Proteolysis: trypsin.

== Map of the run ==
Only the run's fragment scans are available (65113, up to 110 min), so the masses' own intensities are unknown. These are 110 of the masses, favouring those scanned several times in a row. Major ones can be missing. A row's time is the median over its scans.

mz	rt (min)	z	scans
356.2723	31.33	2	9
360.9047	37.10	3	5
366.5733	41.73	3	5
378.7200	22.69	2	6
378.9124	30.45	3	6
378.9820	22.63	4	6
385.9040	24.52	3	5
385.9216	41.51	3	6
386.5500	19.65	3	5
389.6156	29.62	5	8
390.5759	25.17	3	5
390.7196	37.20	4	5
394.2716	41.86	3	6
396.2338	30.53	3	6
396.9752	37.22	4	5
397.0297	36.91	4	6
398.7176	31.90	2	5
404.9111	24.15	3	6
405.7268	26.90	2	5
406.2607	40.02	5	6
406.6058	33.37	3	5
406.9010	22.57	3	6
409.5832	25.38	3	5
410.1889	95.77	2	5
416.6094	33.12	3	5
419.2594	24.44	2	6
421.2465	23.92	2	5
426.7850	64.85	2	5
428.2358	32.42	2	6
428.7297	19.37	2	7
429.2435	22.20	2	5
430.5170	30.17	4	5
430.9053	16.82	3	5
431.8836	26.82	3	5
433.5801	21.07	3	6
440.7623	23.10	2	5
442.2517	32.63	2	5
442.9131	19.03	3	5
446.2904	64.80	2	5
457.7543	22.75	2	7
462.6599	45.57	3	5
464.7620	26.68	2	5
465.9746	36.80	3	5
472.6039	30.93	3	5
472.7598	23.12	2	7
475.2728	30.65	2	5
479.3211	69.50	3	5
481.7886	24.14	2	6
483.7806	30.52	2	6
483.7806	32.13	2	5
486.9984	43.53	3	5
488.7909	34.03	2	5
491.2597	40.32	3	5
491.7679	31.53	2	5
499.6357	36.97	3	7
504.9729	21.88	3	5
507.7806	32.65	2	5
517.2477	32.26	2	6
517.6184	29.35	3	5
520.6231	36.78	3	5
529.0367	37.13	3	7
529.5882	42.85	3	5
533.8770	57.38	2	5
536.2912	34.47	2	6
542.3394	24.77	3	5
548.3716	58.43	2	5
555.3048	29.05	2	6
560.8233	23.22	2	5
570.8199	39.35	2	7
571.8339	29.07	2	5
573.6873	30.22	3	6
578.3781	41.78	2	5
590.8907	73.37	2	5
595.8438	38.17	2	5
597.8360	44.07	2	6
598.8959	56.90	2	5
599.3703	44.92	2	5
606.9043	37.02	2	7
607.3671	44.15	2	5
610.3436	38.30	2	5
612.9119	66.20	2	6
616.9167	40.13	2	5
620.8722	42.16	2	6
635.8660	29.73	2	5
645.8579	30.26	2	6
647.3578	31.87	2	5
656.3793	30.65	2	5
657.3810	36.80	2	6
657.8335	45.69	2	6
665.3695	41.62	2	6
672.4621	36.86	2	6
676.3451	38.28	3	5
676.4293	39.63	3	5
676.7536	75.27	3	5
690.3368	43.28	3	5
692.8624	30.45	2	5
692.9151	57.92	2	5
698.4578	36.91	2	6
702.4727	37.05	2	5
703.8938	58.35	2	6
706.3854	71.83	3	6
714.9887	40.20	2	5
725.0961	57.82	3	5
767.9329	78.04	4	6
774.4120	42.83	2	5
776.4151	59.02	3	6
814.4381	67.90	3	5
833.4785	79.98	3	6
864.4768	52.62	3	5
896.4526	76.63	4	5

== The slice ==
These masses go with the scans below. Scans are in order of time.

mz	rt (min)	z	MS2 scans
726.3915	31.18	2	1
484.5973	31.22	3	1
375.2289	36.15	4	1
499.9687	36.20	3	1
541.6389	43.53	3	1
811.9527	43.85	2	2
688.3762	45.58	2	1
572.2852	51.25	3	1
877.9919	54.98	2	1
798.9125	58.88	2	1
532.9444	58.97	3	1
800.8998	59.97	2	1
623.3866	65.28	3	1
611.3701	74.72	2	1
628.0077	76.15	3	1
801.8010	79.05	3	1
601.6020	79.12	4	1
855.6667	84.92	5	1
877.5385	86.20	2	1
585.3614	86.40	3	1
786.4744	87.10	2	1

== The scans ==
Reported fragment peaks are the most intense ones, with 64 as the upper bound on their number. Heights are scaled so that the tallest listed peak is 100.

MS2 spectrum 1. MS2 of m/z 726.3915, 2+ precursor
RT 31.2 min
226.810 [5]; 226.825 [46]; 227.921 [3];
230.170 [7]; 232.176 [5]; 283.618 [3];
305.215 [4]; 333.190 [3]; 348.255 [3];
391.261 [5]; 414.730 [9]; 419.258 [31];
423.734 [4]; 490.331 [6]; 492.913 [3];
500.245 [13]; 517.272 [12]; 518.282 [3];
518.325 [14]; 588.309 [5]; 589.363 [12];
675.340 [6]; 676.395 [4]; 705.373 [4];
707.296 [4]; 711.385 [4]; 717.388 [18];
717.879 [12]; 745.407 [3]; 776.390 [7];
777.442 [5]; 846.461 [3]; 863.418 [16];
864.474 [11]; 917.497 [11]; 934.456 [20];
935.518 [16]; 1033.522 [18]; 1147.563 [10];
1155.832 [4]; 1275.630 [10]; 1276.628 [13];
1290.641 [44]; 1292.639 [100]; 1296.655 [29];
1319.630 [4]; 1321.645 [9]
Fragment matches: 305.215 cleaved tag | 333.190 y3 | 391.261 a1 | 419.258 b1 | 490.331 a2 | 500.245 y5-NH3 | 517.272 y5 | 518.325 b2 | 588.309 y6 | 589.363 b3 | 675.340 y7 | 676.395 b4 | 717.388 parent-H2O^2+ | 717.879 parent-NH3^2+ | 776.390 y8 | 777.442 b5 | 846.461 b6-H2O | 863.418 y9 | 864.474 b6 | 917.497 b7-H2O | 934.456 y10 | 935.518 b7 | 1033.522 y11
Peptide call: [TMTpro]-NVASTSAPSASR, 99%

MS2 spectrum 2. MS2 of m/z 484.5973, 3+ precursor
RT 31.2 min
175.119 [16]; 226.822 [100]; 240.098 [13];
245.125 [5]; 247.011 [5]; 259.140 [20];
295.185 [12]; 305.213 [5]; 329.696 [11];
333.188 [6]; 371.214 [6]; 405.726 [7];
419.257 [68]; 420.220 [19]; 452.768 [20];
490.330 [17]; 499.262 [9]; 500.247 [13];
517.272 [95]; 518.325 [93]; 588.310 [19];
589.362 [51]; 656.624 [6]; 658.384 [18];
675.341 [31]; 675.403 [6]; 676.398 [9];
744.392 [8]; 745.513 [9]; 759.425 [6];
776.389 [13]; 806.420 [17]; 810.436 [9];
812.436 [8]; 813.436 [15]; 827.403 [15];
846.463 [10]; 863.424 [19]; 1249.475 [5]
Same neutral mass as scan 1, in a different charge state and at about the same time. Recurring here: scan 1's b3, b4, y3, y5, y6, y7, y8 and y9.
Fragment matches: 175.119 y1 | 245.125 y2-NH3 | 259.140 y5^2+ | 305.213 cleaved tag | 333.188 y3 | 419.257 b1 | 420.220 y4 | 490.330 a2 | 499.262 y5-H2O | 500.247 y5-NH3 | 517.272 y5 | 518.325 b2 | 588.310 y6 | 589.362 b3 | 658.384 b4-H2O | 675.341 y7 | 676.398 b4 | 759.425 b5-H2O | 776.389 y8 | 846.463 b6-H2O | 863.424 y9
Peptide call: [TMTpro]-NVASTSAPSASR, 99%

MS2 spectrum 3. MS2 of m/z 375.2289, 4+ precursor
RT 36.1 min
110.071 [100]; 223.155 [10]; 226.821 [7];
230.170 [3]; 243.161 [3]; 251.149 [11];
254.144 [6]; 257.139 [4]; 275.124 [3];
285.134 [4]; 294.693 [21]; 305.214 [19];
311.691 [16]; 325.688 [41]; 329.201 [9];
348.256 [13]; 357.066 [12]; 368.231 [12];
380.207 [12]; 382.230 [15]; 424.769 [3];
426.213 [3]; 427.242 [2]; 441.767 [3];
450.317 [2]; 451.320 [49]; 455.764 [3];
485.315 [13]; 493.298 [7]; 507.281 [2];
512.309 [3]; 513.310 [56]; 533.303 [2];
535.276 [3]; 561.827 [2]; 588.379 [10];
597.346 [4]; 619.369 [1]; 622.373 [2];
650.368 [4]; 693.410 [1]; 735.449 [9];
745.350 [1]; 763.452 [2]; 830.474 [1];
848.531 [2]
Fragment matches: 110.071 H immonium | 223.155 internal HL-CO | 251.149 internal HL | 257.139 internal FH-CO | 275.124 internal HH | 285.134 internal FH | 294.693 y2^2+ | 305.214 cleaved tag | 325.688 b3^2+ | 329.201 y5^3+ | 348.256 a1 | 368.231 y3^2+ | 382.230 b4^2+ | 424.769 y4^2+ | 451.320 y1 | 455.764 b5^2+ | 485.315 a2 | 493.298 y5^2+ | 513.310 b2 | 535.276 internal HHLF | 561.827 y6^2+ | 588.379 y2 | 622.373 a3 | 650.368 b3 | 735.449 y3 | 763.452 b4 | 848.531 y4
Peptide call: [TMTpro]-AHHLFHK[TMTpro], 99%

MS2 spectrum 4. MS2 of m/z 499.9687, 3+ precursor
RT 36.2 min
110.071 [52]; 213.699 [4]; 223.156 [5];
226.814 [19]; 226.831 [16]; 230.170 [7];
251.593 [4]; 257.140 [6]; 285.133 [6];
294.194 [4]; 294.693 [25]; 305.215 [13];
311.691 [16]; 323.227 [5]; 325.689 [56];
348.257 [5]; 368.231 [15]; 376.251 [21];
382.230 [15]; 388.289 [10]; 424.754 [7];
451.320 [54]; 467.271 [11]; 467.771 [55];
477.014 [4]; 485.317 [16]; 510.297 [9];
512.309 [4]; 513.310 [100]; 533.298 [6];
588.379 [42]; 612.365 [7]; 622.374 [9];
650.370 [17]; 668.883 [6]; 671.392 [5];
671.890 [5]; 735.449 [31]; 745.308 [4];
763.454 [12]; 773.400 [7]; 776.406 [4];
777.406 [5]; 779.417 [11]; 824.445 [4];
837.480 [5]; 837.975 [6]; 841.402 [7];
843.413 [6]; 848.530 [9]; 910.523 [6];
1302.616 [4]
The same neutral mass as scan 3, at another charge and at about the same time. The peaks in common include that scan's b4, b4^2+, y1, y2, y2^2+, y3, y3^2+ and y4.
Fragment matches: 110.071 H immonium | 257.140 internal FH-CO | 285.133 internal FH | 294.693 y2^2+ | 305.215 cleaved tag | 325.689 b3^2+ | 348.257 a1 | 368.231 y3^2+ | 376.251 b1 | 382.230 b4^2+ | 451.320 y1 | 485.317 a2 | 513.310 b2 | 588.379 y2 | 622.374 a3 | 650.370 b3 | 735.449 y3 | 763.454 b4 | 848.530 y4 | 910.523 b5
Peptide call: [TMTpro]-AHHLFHK[TMTpro], 99%

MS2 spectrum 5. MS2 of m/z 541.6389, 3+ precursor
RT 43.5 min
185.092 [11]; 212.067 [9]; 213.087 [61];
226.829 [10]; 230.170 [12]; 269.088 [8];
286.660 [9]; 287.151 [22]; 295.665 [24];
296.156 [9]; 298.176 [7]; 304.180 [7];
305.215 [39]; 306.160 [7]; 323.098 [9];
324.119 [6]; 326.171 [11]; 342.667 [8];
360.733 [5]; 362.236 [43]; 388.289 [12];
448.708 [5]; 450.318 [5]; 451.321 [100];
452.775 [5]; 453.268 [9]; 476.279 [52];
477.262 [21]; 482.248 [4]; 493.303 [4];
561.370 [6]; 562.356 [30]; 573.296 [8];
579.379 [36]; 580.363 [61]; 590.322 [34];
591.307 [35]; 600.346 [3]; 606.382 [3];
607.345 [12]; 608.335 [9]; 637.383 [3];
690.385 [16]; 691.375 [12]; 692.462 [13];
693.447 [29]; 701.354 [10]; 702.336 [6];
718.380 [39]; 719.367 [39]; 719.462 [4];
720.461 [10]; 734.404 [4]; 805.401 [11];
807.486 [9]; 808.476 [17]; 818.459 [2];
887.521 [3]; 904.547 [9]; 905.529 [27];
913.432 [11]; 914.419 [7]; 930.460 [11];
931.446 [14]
Fragment matches: 305.215 cleaved tag | 326.171 internal PDI | 362.236 b1 | 451.321 y1 | 452.775 y5^2+ | 476.279 b2 | 561.370 y2-H2O | 562.356 y2-NH3 | 573.296 b3-NH3 | 579.379 y2 | 590.322 b3 | 691.375 a4 | 692.462 y3 | 701.354 b4-H2O | 702.336 b4-NH3 | 719.367 b4 | 807.486 y4 | 887.521 y5-NH3 | 904.547 y5 | 913.432 b6-H2O | 914.419 b6-NH3 | 931.446 b6
Peptide call: [TMTpro]-GNNQ[Deamidated]PDIQK[TMTpro], 45% / [TMTpro]-GNN[Deamidated]QPDIQK[TMTpro], 15% / [TMTpro]-GN[Deamidated]NQPDIQK[TMTpro], 15% / [TMTpro]-GNNQPDIQ[Deamidated]K[TMTpro], 5% / other, 20%
The site of the modification is ambiguous.

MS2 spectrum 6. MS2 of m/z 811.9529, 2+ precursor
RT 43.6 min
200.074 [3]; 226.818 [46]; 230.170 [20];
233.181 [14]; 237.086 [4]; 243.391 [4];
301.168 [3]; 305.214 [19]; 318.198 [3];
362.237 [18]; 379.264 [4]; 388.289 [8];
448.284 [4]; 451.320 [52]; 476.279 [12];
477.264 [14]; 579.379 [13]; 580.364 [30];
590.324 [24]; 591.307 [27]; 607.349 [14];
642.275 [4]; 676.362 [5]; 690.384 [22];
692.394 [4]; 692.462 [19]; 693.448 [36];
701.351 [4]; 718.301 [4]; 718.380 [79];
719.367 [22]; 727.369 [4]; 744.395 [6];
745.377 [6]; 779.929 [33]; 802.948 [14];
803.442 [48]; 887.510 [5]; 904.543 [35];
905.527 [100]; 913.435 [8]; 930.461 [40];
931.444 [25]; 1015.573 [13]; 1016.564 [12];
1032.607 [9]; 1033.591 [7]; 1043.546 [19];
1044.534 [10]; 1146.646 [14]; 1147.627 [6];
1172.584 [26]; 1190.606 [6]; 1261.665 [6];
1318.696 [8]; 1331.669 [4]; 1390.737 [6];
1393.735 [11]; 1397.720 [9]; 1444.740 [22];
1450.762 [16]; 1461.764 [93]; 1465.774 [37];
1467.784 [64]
Fragment matches: 305.214 cleaved tag | 362.237 b1 | 448.284 a2 | 451.320 y1 | 476.279 b2 | 580.364 y2 | 590.324 b3 | 690.384 a4 | 693.448 y3 | 701.351 b4-NH3 | 718.380 b4 | 802.948 parent-H2O^2+ | 803.442 parent-NH3^2+ | 887.510 y5-H2O | 905.527 y5 | 913.435 b6-NH3 | 930.461 b6 | 1015.573 y6-H2O | 1016.564 y6-NH3 | 1033.591 y6 | 1043.546 b7 | 1147.627 y7 | 1172.584 b8 | 1261.665 y8
Peptide call: [TMTpro]-GNNQPDIQ[Deamidated]K[TMTpro], 98%

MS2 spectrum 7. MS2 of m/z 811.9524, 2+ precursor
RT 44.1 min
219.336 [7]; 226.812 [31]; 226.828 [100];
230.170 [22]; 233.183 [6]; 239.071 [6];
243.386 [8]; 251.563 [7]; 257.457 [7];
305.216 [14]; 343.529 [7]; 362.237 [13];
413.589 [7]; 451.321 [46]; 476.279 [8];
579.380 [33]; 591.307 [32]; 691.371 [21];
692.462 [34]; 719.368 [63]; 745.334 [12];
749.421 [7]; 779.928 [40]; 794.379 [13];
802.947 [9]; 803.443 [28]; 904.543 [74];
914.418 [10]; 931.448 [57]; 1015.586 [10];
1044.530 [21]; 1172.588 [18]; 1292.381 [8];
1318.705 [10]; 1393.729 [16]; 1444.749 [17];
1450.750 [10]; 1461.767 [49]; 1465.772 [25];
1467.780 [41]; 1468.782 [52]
Same precursor as scan 6. A modification may sit on another residue here, which would move the fragments between the two sites. Recurring here: that scan's b1, b2, b8 and y1.
Fragment matches: 305.216 cleaved tag | 362.237 b1 | 451.321 y1 | 476.279 b2 | 579.380 y2 | 591.307 b3 | 691.371 a4 | 692.462 y3 | 719.368 b4 | 802.947 parent-H2O^2+ | 803.443 parent-NH3^2+ | 904.543 y5 | 914.418 b6-NH3 | 931.448 b6 | 1015.586 y6-NH3 | 1044.530 b7 | 1172.588 b8
Peptide call: [TMTpro]-GNN[Deamidated]QPDIQK[TMTpro], 95%

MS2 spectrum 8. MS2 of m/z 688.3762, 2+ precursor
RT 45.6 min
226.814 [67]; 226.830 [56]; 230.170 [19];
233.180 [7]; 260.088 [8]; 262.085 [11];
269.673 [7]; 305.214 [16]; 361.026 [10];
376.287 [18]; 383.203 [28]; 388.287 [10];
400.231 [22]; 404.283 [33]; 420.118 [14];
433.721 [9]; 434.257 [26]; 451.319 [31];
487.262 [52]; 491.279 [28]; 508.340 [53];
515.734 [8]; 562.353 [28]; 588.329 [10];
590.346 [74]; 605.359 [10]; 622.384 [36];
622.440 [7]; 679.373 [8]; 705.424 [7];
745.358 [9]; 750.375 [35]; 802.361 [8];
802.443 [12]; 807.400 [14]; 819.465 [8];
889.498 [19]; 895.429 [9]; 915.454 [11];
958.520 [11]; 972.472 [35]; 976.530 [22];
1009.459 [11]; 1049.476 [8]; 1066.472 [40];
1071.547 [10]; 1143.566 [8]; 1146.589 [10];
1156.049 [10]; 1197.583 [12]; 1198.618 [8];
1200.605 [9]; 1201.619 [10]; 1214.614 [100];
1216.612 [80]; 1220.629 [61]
Fragment matches: 305.214 cleaved tag | 376.287 a1 | 383.203 y4-NH3 | 400.231 y4 | 404.283 b1 | 487.262 y5 | 679.373 parent-H2O^2+ | 802.361 y8 | 889.498 b6 | 915.454 y9 | 958.520 b7-H2O | 972.472 y10 | 976.530 b7
Peptide call: [TMTpro]-VGIDAESPGAR, 99%

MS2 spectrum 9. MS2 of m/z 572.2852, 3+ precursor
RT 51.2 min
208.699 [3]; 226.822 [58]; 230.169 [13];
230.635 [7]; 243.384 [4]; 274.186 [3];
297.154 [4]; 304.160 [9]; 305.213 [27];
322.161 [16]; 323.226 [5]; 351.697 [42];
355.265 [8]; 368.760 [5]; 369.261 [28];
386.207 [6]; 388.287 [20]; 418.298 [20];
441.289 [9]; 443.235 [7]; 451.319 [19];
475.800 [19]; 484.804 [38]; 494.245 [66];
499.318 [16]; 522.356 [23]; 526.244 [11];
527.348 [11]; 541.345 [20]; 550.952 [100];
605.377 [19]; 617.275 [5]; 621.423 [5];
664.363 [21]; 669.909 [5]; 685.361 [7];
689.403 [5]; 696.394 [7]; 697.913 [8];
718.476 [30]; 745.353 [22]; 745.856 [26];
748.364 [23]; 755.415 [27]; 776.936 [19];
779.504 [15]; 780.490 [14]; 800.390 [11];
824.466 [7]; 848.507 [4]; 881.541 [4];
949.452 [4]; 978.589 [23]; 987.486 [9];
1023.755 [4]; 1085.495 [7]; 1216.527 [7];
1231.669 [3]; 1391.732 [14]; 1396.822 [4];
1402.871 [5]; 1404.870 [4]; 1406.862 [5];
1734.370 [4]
Fragment matches: 230.635 y3^2+ | 304.160 y2 | 305.213 cleaved tag | 351.697 y5^2+ | 418.298 b1 | 443.235 y3-NH3 | 494.245 y8-CH4SO^2+ | 526.244 y8^2+ | 550.952 parent-CH4SO^3+ | 664.363 b3 | 685.361 y5-NH3 | 800.390 y6-NH3 | 987.486 y8-CH4SO
Peptide call: [TMTpro]-LMDSM[Oxidation]DLERER, 90%

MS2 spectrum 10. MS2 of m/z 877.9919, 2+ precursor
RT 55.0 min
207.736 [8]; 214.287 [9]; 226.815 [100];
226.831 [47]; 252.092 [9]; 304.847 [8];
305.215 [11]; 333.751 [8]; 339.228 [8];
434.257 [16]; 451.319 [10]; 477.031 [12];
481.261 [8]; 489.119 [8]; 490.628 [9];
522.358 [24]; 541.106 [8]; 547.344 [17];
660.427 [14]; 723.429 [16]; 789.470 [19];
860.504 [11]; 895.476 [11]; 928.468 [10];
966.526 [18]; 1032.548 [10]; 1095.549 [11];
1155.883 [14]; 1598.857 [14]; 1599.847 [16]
Fragment matches: 305.215 cleaved tag | 434.257 b1 | 451.319 y1 | 522.358 y2 | 547.344 b2 | 660.427 b3 | 723.429 y4 | 789.470 b4 | 860.504 b5 | 895.476 y6 | 966.526 y7 | 1032.548 b7 | 1095.549 y8
Peptide call: [TMTpro]-ELIEAGN[Deamidated]SNAK[TMTpro], 98%

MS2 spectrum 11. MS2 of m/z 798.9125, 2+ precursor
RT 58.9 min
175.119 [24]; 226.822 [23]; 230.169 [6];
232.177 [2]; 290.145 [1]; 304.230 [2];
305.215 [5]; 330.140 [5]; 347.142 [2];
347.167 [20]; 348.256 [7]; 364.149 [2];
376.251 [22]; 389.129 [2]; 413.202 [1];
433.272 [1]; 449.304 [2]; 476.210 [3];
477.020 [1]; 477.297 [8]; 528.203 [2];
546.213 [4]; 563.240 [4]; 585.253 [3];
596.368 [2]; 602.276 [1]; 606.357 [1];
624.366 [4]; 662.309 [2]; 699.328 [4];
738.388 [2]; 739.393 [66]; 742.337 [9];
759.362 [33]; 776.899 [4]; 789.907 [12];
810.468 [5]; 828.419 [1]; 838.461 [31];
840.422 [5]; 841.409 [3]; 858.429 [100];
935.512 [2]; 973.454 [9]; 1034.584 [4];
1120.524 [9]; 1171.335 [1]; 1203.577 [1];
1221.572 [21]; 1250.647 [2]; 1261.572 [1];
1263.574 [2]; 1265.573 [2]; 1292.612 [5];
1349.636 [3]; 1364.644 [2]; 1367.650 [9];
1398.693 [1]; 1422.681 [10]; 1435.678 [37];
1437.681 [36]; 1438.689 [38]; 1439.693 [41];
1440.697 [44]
Fragment matches: 175.119 y1 | 290.145 y2 | 305.215 cleaved tag | 330.140 y3-NH3 | 347.167 y3 | 348.256 a1 | 364.149 internal TFD | 376.251 b1 | 389.129 internal SEGD | 413.202 internal PVSE | 449.304 a2 | 476.210 y4 | 477.297 b2 | 546.213 y5-NH3 | 563.240 y5 | 585.253 internal PVSEGD | 596.368 a3 | 606.357 b3-H2O | 624.366 b3 | 662.309 y6 | 739.393 b4 | 742.337 y7-NH3 | 759.362 y7 | 789.907 parent-H2O^2+ | 810.468 a5 | 838.461 b5 | 840.422 y8-H2O | 841.409 y8-NH3 | 858.429 y8 | 935.512 b6 | 973.454 y9 | 1034.584 b7 | 1120.524 y10 | 1221.572 y11 | 1250.647 b9
Peptide call: [TMTpro]-ATFDVPVSEGDR, 99%

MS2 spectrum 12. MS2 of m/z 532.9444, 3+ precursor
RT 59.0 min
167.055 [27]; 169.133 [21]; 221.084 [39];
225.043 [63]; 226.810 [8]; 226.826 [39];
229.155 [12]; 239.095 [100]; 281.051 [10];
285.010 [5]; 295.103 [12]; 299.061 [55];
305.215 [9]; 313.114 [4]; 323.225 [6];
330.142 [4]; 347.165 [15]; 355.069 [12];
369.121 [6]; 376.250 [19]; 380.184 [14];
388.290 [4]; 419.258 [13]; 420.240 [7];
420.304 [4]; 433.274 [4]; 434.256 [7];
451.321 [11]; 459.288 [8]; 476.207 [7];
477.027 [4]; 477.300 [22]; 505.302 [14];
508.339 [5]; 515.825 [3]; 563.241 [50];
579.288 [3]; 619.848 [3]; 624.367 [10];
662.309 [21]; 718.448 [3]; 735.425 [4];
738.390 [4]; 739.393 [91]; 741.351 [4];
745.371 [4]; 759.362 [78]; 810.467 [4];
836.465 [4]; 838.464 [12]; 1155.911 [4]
Same neutral mass as scan 11, in a different charge state and at about the same time. Shared peaks include that scan's b3, b4, b5, y3, y4, y5, y6 and y7.
Fragment matches: 305.215 cleaved tag | 330.142 y3-NH3 | 347.165 y3 | 376.250 b1 | 380.184 y7^2+ | 459.288 b2-H2O | 476.207 y4 | 477.300 b2 | 563.241 y5 | 624.367 b3 | 662.309 y6 | 739.393 b4 | 741.351 y7-H2O | 759.362 y7 | 810.467 a5 | 838.464 b5
Peptide call: [TMTpro]-ATFDVPVSEGDR, 99%

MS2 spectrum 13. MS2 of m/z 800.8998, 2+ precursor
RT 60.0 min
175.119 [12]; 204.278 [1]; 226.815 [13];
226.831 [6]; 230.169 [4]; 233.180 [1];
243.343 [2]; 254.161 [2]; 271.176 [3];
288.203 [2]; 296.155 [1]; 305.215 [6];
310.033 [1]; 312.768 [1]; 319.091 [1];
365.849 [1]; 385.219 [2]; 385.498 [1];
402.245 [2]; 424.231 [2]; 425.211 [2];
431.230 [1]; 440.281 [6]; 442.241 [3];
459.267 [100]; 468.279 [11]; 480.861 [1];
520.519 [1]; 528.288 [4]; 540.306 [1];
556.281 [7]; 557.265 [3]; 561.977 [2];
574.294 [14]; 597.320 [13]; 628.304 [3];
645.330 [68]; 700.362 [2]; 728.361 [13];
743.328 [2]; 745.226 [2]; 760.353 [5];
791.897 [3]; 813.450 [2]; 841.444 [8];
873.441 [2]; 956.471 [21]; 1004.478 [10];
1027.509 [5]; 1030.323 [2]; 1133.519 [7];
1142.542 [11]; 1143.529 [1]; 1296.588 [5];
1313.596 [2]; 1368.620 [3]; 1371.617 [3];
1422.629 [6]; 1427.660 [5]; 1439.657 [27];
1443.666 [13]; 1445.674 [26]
Fragment matches: 175.119 y1 | 271.176 y2-NH3 | 288.203 y2 | 305.215 cleaved tag | 385.219 y3-NH3 | 402.245 y3 | 440.281 a1 | 442.241 y4-NH3 | 459.267 y4 | 468.279 b1 | 557.265 y5-NH3 | 574.294 y5 | 597.320 b2 | 628.304 y6-NH3 | 645.330 y6 | 700.362 a3 | 728.361 b3 | 743.328 y7-NH3 | 760.353 y7 | 791.897 parent-H2O^2+ | 813.450 a4 | 841.444 b4 | 873.441 y8 | 956.471 b5 | 1004.478 y9 | 1027.509 b6 | 1133.519 y10 | 1142.542 b7 | 1313.596 b9
Peptide call: [TMTpro]-YEMIDAN[Deamidated]GNLR, 99%

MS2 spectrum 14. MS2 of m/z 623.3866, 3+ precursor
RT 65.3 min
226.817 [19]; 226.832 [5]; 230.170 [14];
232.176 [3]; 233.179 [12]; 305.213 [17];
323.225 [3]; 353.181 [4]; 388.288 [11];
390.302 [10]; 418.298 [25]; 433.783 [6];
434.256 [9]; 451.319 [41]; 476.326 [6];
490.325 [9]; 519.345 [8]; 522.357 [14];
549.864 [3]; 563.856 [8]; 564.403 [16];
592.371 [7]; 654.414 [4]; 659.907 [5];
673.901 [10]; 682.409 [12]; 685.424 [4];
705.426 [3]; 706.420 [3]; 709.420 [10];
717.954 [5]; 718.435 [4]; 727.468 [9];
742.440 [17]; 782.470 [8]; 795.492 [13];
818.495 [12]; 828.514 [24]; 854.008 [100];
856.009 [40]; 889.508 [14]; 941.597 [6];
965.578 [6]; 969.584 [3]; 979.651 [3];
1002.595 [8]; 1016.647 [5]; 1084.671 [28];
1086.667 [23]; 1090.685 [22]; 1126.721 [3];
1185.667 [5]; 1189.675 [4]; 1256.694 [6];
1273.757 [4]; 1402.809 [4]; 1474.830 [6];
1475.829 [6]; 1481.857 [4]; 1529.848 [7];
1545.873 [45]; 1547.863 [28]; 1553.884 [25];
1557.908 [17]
Fragment matches: 305.213 cleaved tag | 433.783 b2^2+ | 434.256 b1 | 451.319 y1 | 490.325 b3^2+ | 522.357 y2 | 563.856 b4^2+ | 592.371 b5^2+ | 673.901 b6^2+ | 685.424 y3 | 709.420 b7^2+ | 717.954 y7^2+ | 742.440 y4 | 889.508 y5 | 979.651 b3 | 1002.595 y6 | 1126.721 b4
Peptide call: [TMTpro]-EK[TMTpro]LFGYAK[TMTpro], 99%

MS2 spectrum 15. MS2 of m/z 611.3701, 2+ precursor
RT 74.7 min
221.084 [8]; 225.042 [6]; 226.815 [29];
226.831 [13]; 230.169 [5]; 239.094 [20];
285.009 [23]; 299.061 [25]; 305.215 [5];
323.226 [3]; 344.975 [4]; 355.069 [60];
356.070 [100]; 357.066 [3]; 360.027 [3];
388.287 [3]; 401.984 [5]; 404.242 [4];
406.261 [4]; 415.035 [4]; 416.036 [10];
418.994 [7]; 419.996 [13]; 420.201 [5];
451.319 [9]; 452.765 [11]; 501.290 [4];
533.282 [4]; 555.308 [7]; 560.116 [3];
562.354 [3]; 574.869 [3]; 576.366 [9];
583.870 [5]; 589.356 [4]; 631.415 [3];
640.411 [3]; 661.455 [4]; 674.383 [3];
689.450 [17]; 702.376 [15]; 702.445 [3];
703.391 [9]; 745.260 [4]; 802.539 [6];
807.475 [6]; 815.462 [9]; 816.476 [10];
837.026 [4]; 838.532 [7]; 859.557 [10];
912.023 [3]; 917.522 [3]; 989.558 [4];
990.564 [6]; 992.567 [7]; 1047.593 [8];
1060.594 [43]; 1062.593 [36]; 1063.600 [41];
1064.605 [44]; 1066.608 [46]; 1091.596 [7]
Fragment matches: 305.215 cleaved tag | 406.261 b1 | 420.201 y4 | 533.282 y5 | 576.366 b3 | 661.455 a4 | 689.450 b4 | 703.391 y7 | 802.539 b5 | 816.476 y8 | 859.557 b6
Peptide call: [TMTpro]-TLGILGMGR, 90%

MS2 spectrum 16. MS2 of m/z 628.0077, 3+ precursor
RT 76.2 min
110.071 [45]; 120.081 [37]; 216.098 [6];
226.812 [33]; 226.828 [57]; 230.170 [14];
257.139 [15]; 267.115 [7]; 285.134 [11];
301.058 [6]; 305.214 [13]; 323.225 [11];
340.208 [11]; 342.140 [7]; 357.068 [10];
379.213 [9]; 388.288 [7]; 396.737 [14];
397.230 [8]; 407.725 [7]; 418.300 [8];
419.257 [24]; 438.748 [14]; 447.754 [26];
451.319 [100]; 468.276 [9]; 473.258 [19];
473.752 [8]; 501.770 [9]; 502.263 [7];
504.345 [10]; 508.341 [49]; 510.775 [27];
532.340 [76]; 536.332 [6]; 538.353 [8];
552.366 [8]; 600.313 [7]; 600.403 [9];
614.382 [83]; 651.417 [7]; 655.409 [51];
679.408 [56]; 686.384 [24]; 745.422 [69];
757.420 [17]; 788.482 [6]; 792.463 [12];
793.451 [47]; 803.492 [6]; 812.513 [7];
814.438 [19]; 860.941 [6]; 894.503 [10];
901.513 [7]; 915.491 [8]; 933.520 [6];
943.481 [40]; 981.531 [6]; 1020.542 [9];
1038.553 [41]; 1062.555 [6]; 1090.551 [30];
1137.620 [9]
Fragment matches: 110.071 H immonium | 120.081 F immonium | 305.214 cleaved tag | 396.737 y4^2+ | 451.319 y1 | 468.276 b1 | 508.341 y2 | 655.409 y3 | 686.384 b3 | 757.420 b4 | 792.463 y4 | 814.438 b5 | 915.491 a6 | 943.481 b6 | 1062.555 a7 | 1090.551 b7
Peptide call: [TMTpro]-YFAAGEFHFGK[TMTpro], 99%
Probable co-eluting peptide: [TMTpro]-NLFNTSGVMYK[TMTpro] (3+), giving 532.340 b2 | 614.382 y2 | 679.408 b3 | 745.422 y3 | 793.451 b4 | 894.503 b5 | 901.513 y5 | 981.531 b6 | 1038.553 b7 | 1137.620 b8

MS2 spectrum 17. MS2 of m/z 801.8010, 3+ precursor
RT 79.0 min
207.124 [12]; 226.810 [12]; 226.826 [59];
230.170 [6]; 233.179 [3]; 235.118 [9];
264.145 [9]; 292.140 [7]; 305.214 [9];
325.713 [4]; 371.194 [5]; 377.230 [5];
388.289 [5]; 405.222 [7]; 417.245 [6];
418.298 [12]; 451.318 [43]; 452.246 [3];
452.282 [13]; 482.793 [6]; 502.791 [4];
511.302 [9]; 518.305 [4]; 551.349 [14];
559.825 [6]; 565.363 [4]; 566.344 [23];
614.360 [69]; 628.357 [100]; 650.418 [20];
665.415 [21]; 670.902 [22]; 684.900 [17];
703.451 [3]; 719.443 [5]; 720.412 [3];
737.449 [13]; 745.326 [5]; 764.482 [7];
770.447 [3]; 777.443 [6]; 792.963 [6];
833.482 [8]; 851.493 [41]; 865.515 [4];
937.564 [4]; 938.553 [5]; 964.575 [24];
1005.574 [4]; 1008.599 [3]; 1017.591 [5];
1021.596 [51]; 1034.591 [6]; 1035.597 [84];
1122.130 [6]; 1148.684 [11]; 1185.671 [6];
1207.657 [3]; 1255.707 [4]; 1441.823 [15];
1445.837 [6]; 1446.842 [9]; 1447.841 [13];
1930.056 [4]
Fragment matches: 207.124 internal PH-CO | 235.118 internal PH | 292.140 internal GPH | 305.214 cleaved tag | 371.194 internal PSSV | 405.222 internal IGPH | 451.318 y1 | 452.282 b1 | 518.305 y7^2+ | 551.349 b2 | 566.344 y2 | 628.357 b9^2+ | 650.418 b3 | 665.415 y3 | 684.900 b10^2+ | 719.443 b4-H2O | 720.412 y11^2+ | 737.449 b4 | 764.482 y4 | 833.482 b5-H2O | 851.493 b5 | 938.553 y6 | 964.575 b6 | 1017.591 y7-H2O | 1021.596 b7 | 1035.597 y7 | 1148.684 y8 | 1255.707 b9 | 1447.841 b11-H2O
Peptide call: [TMTpro]-FVVSNIGPHLPSSVVDK[TMTpro], 99%

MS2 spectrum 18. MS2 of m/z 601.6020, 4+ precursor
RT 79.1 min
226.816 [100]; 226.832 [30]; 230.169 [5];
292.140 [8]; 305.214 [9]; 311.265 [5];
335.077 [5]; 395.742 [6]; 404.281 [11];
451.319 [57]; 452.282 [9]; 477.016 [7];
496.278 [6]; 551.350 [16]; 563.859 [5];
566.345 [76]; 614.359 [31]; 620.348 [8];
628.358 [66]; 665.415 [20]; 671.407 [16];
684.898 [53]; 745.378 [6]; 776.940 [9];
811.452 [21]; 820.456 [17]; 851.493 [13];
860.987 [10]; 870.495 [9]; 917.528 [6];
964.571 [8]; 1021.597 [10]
Same neutral mass as scan 17, at another charge and at about the same time. The peaks in common include scan 17's b5, b6, b7, b9^2+, b10^2+, y1, y2 and y3.
Fragment matches: 292.140 internal GPH | 305.214 cleaved tag | 451.319 y1 | 452.282 b1 | 551.350 b2 | 566.345 y2 | 628.358 b9^2+ | 665.415 y3 | 684.898 b10^2+ | 776.940 b12^2+ | 811.452 b13-H2O^2+ | 820.456 b13^2+ | 851.493 b5 | 860.987 b14-H2O^2+ | 964.571 b6 | 1021.597 b7
Peptide call: [TMTpro]-FVVSNIGPHLPSSVVDK[TMTpro], 99%

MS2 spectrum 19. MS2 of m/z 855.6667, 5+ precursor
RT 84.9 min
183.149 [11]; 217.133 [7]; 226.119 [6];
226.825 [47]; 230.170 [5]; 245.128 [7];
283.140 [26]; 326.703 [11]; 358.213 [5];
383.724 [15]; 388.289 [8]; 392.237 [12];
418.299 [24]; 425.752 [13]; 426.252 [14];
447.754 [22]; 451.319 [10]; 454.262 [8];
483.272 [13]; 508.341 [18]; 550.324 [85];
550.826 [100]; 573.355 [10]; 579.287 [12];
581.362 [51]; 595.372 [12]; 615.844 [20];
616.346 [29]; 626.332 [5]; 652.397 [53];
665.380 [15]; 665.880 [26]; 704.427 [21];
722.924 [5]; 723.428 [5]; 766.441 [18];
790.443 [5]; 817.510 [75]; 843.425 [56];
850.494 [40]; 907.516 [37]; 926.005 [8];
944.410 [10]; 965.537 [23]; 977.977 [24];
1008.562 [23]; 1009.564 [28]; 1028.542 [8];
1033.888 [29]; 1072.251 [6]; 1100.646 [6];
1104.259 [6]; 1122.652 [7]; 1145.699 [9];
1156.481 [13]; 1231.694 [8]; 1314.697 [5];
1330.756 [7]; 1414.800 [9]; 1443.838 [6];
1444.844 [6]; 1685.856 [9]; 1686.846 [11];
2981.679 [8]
Fragment matches: 358.213 internal IPF | 418.299 b1 | 579.287 y4 | 581.362 b2 | 652.397 b3 | 766.441 b4 | 843.425 y11^2+ | 944.410 y7 | 965.537 b6 | 977.977 y14^2+ | 1033.888 y22^3+ | 1156.481 y9 | 1314.697 y18^2+ | 1685.856 y11 | 1686.846 y11 M+1
Peptide call: [TMTpro]-LYANQAPIPFLNGALK[TMTpro]PGDPK[TMTpro]PDYSDFQER, 90%

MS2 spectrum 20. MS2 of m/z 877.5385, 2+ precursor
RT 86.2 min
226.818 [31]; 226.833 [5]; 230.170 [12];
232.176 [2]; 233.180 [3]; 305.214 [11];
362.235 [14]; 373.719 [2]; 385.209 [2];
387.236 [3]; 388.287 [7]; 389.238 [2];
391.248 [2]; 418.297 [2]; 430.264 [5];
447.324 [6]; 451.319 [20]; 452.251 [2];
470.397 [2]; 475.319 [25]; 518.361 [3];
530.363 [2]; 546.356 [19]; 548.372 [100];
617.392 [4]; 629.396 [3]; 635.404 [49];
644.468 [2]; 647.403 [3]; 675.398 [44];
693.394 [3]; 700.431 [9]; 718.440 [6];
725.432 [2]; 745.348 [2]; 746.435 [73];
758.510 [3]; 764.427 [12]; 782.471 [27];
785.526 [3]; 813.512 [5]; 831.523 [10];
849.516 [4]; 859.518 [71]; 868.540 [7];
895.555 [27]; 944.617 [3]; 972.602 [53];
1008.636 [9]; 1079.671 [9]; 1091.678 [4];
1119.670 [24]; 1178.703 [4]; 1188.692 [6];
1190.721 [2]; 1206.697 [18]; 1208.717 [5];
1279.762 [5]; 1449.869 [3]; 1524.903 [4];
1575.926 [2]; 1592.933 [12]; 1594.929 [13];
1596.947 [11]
Fragment matches: 305.214 cleaved tag | 362.235 b1 | 385.209 internal LAEA | 447.324 a2 | 451.319 y1 | 475.319 b2 | 518.361 a3 | 530.363 y2-H2O | 546.356 b3 | 548.372 y2 | 617.392 y3-H2O | 635.404 y3 | 647.403 a4 | 675.398 b4 | 718.440 a5 | 746.435 b5 | 782.471 y4 | 831.523 a6 | 859.518 b6 | 895.555 y5 | 972.602 b7 | 1008.636 y6 | 1079.671 y7 | 1091.678 a8 | 1119.670 b8 | 1178.703 a9 | 1188.692 b9-H2O | 1206.697 b9 | 1208.717 y8 | 1279.762 y9
Peptide call: [TMTpro]-GLAEAILFSPK[TMTpro], 99%

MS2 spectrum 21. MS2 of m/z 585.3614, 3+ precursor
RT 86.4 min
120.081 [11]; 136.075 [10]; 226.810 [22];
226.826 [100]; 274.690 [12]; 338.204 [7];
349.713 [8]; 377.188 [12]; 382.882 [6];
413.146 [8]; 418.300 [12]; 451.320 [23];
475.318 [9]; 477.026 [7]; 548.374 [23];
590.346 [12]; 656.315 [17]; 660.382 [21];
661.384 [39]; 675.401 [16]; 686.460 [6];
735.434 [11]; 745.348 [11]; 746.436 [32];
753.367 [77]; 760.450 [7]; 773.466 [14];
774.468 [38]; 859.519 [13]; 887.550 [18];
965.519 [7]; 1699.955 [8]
Same neutral mass as scan 20, at another charge and at about the same time. The peaks in common include scan 20's b2, b4, b5, b6, y1 and y2.
Fragment matches: 120.081 F immonium | 274.690 y2^2+ | 451.320 y1 | 475.318 b2 | 548.374 y2 | 675.401 b4 | 746.436 b5 | 859.519 b6
Peptide call: [TMTpro]-GLAEAILFSPK[TMTpro], 98%

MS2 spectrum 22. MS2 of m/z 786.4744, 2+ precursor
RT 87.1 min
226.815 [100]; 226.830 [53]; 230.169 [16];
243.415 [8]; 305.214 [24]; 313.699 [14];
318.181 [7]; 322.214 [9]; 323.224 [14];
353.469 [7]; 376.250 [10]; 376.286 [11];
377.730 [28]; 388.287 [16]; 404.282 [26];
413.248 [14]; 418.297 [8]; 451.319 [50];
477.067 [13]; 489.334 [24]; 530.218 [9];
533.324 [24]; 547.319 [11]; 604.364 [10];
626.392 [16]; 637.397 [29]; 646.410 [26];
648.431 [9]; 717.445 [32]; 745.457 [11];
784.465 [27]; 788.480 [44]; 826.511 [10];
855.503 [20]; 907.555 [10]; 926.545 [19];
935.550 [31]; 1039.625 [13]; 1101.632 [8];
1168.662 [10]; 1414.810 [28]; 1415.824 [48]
Fragment matches: 305.214 cleaved tag | 376.286 a1 | 404.282 b1 | 451.319 y1 | 533.324 b2 | 637.397 y2 | 646.410 b3 | 717.445 b4 | 784.465 y3 | 788.480 b5 | 855.503 y4 | 907.555 a6 | 926.545 y5 | 935.550 b6 | 1039.625 y6 | 1168.662 y7
Peptide call: [TMTpro]-VELAAFWK[TMTpro], 99%

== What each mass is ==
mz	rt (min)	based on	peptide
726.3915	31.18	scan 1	[TMTpro]-NVASTSAPSASR
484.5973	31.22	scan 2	[TMTpro]-NVASTSAPSASR
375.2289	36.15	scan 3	[TMTpro]-AHHLFHK[TMTpro]
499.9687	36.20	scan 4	[TMTpro]-AHHLFHK[TMTpro]
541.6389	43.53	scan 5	[TMTpro]-GNNQ[Deamidated]PDIQK[TMTpro] (site uncertain)
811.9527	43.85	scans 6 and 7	[TMTpro]-GNNQPDIQ[Deamidated]K[TMTpro]
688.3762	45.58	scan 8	[TMTpro]-VGIDAESPGAR
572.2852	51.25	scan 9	[TMTpro]-LMDSM[Oxidation]DLERER
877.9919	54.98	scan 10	[TMTpro]-ELIEAGN[Deamidated]SNAK[TMTpro]
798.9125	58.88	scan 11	[TMTpro]-ATFDVPVSEGDR
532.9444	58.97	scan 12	[TMTpro]-ATFDVPVSEGDR
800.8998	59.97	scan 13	[TMTpro]-YEMIDAN[Deamidated]GNLR
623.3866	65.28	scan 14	[TMTpro]-EK[TMTpro]LFGYAK[TMTpro]
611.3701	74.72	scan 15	[TMTpro]-TLGILGMGR
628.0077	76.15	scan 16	[TMTpro]-YFAAGEFHFGK[TMTpro]
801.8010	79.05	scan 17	[TMTpro]-FVVSNIGPHLPSSVVDK[TMTpro]
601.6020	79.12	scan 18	[TMTpro]-FVVSNIGPHLPSSVVDK[TMTpro]
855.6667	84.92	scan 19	[TMTpro]-LYANQAPIPFLNGALK[TMTpro]PGDPK[TMTpro]PDYSDFQER
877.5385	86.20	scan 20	[TMTpro]-GLAEAILFSPK[TMTpro]
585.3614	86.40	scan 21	[TMTpro]-GLAEAILFSPK[TMTpro]
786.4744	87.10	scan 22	[TMTpro]-VELAAFWK[TMTpro]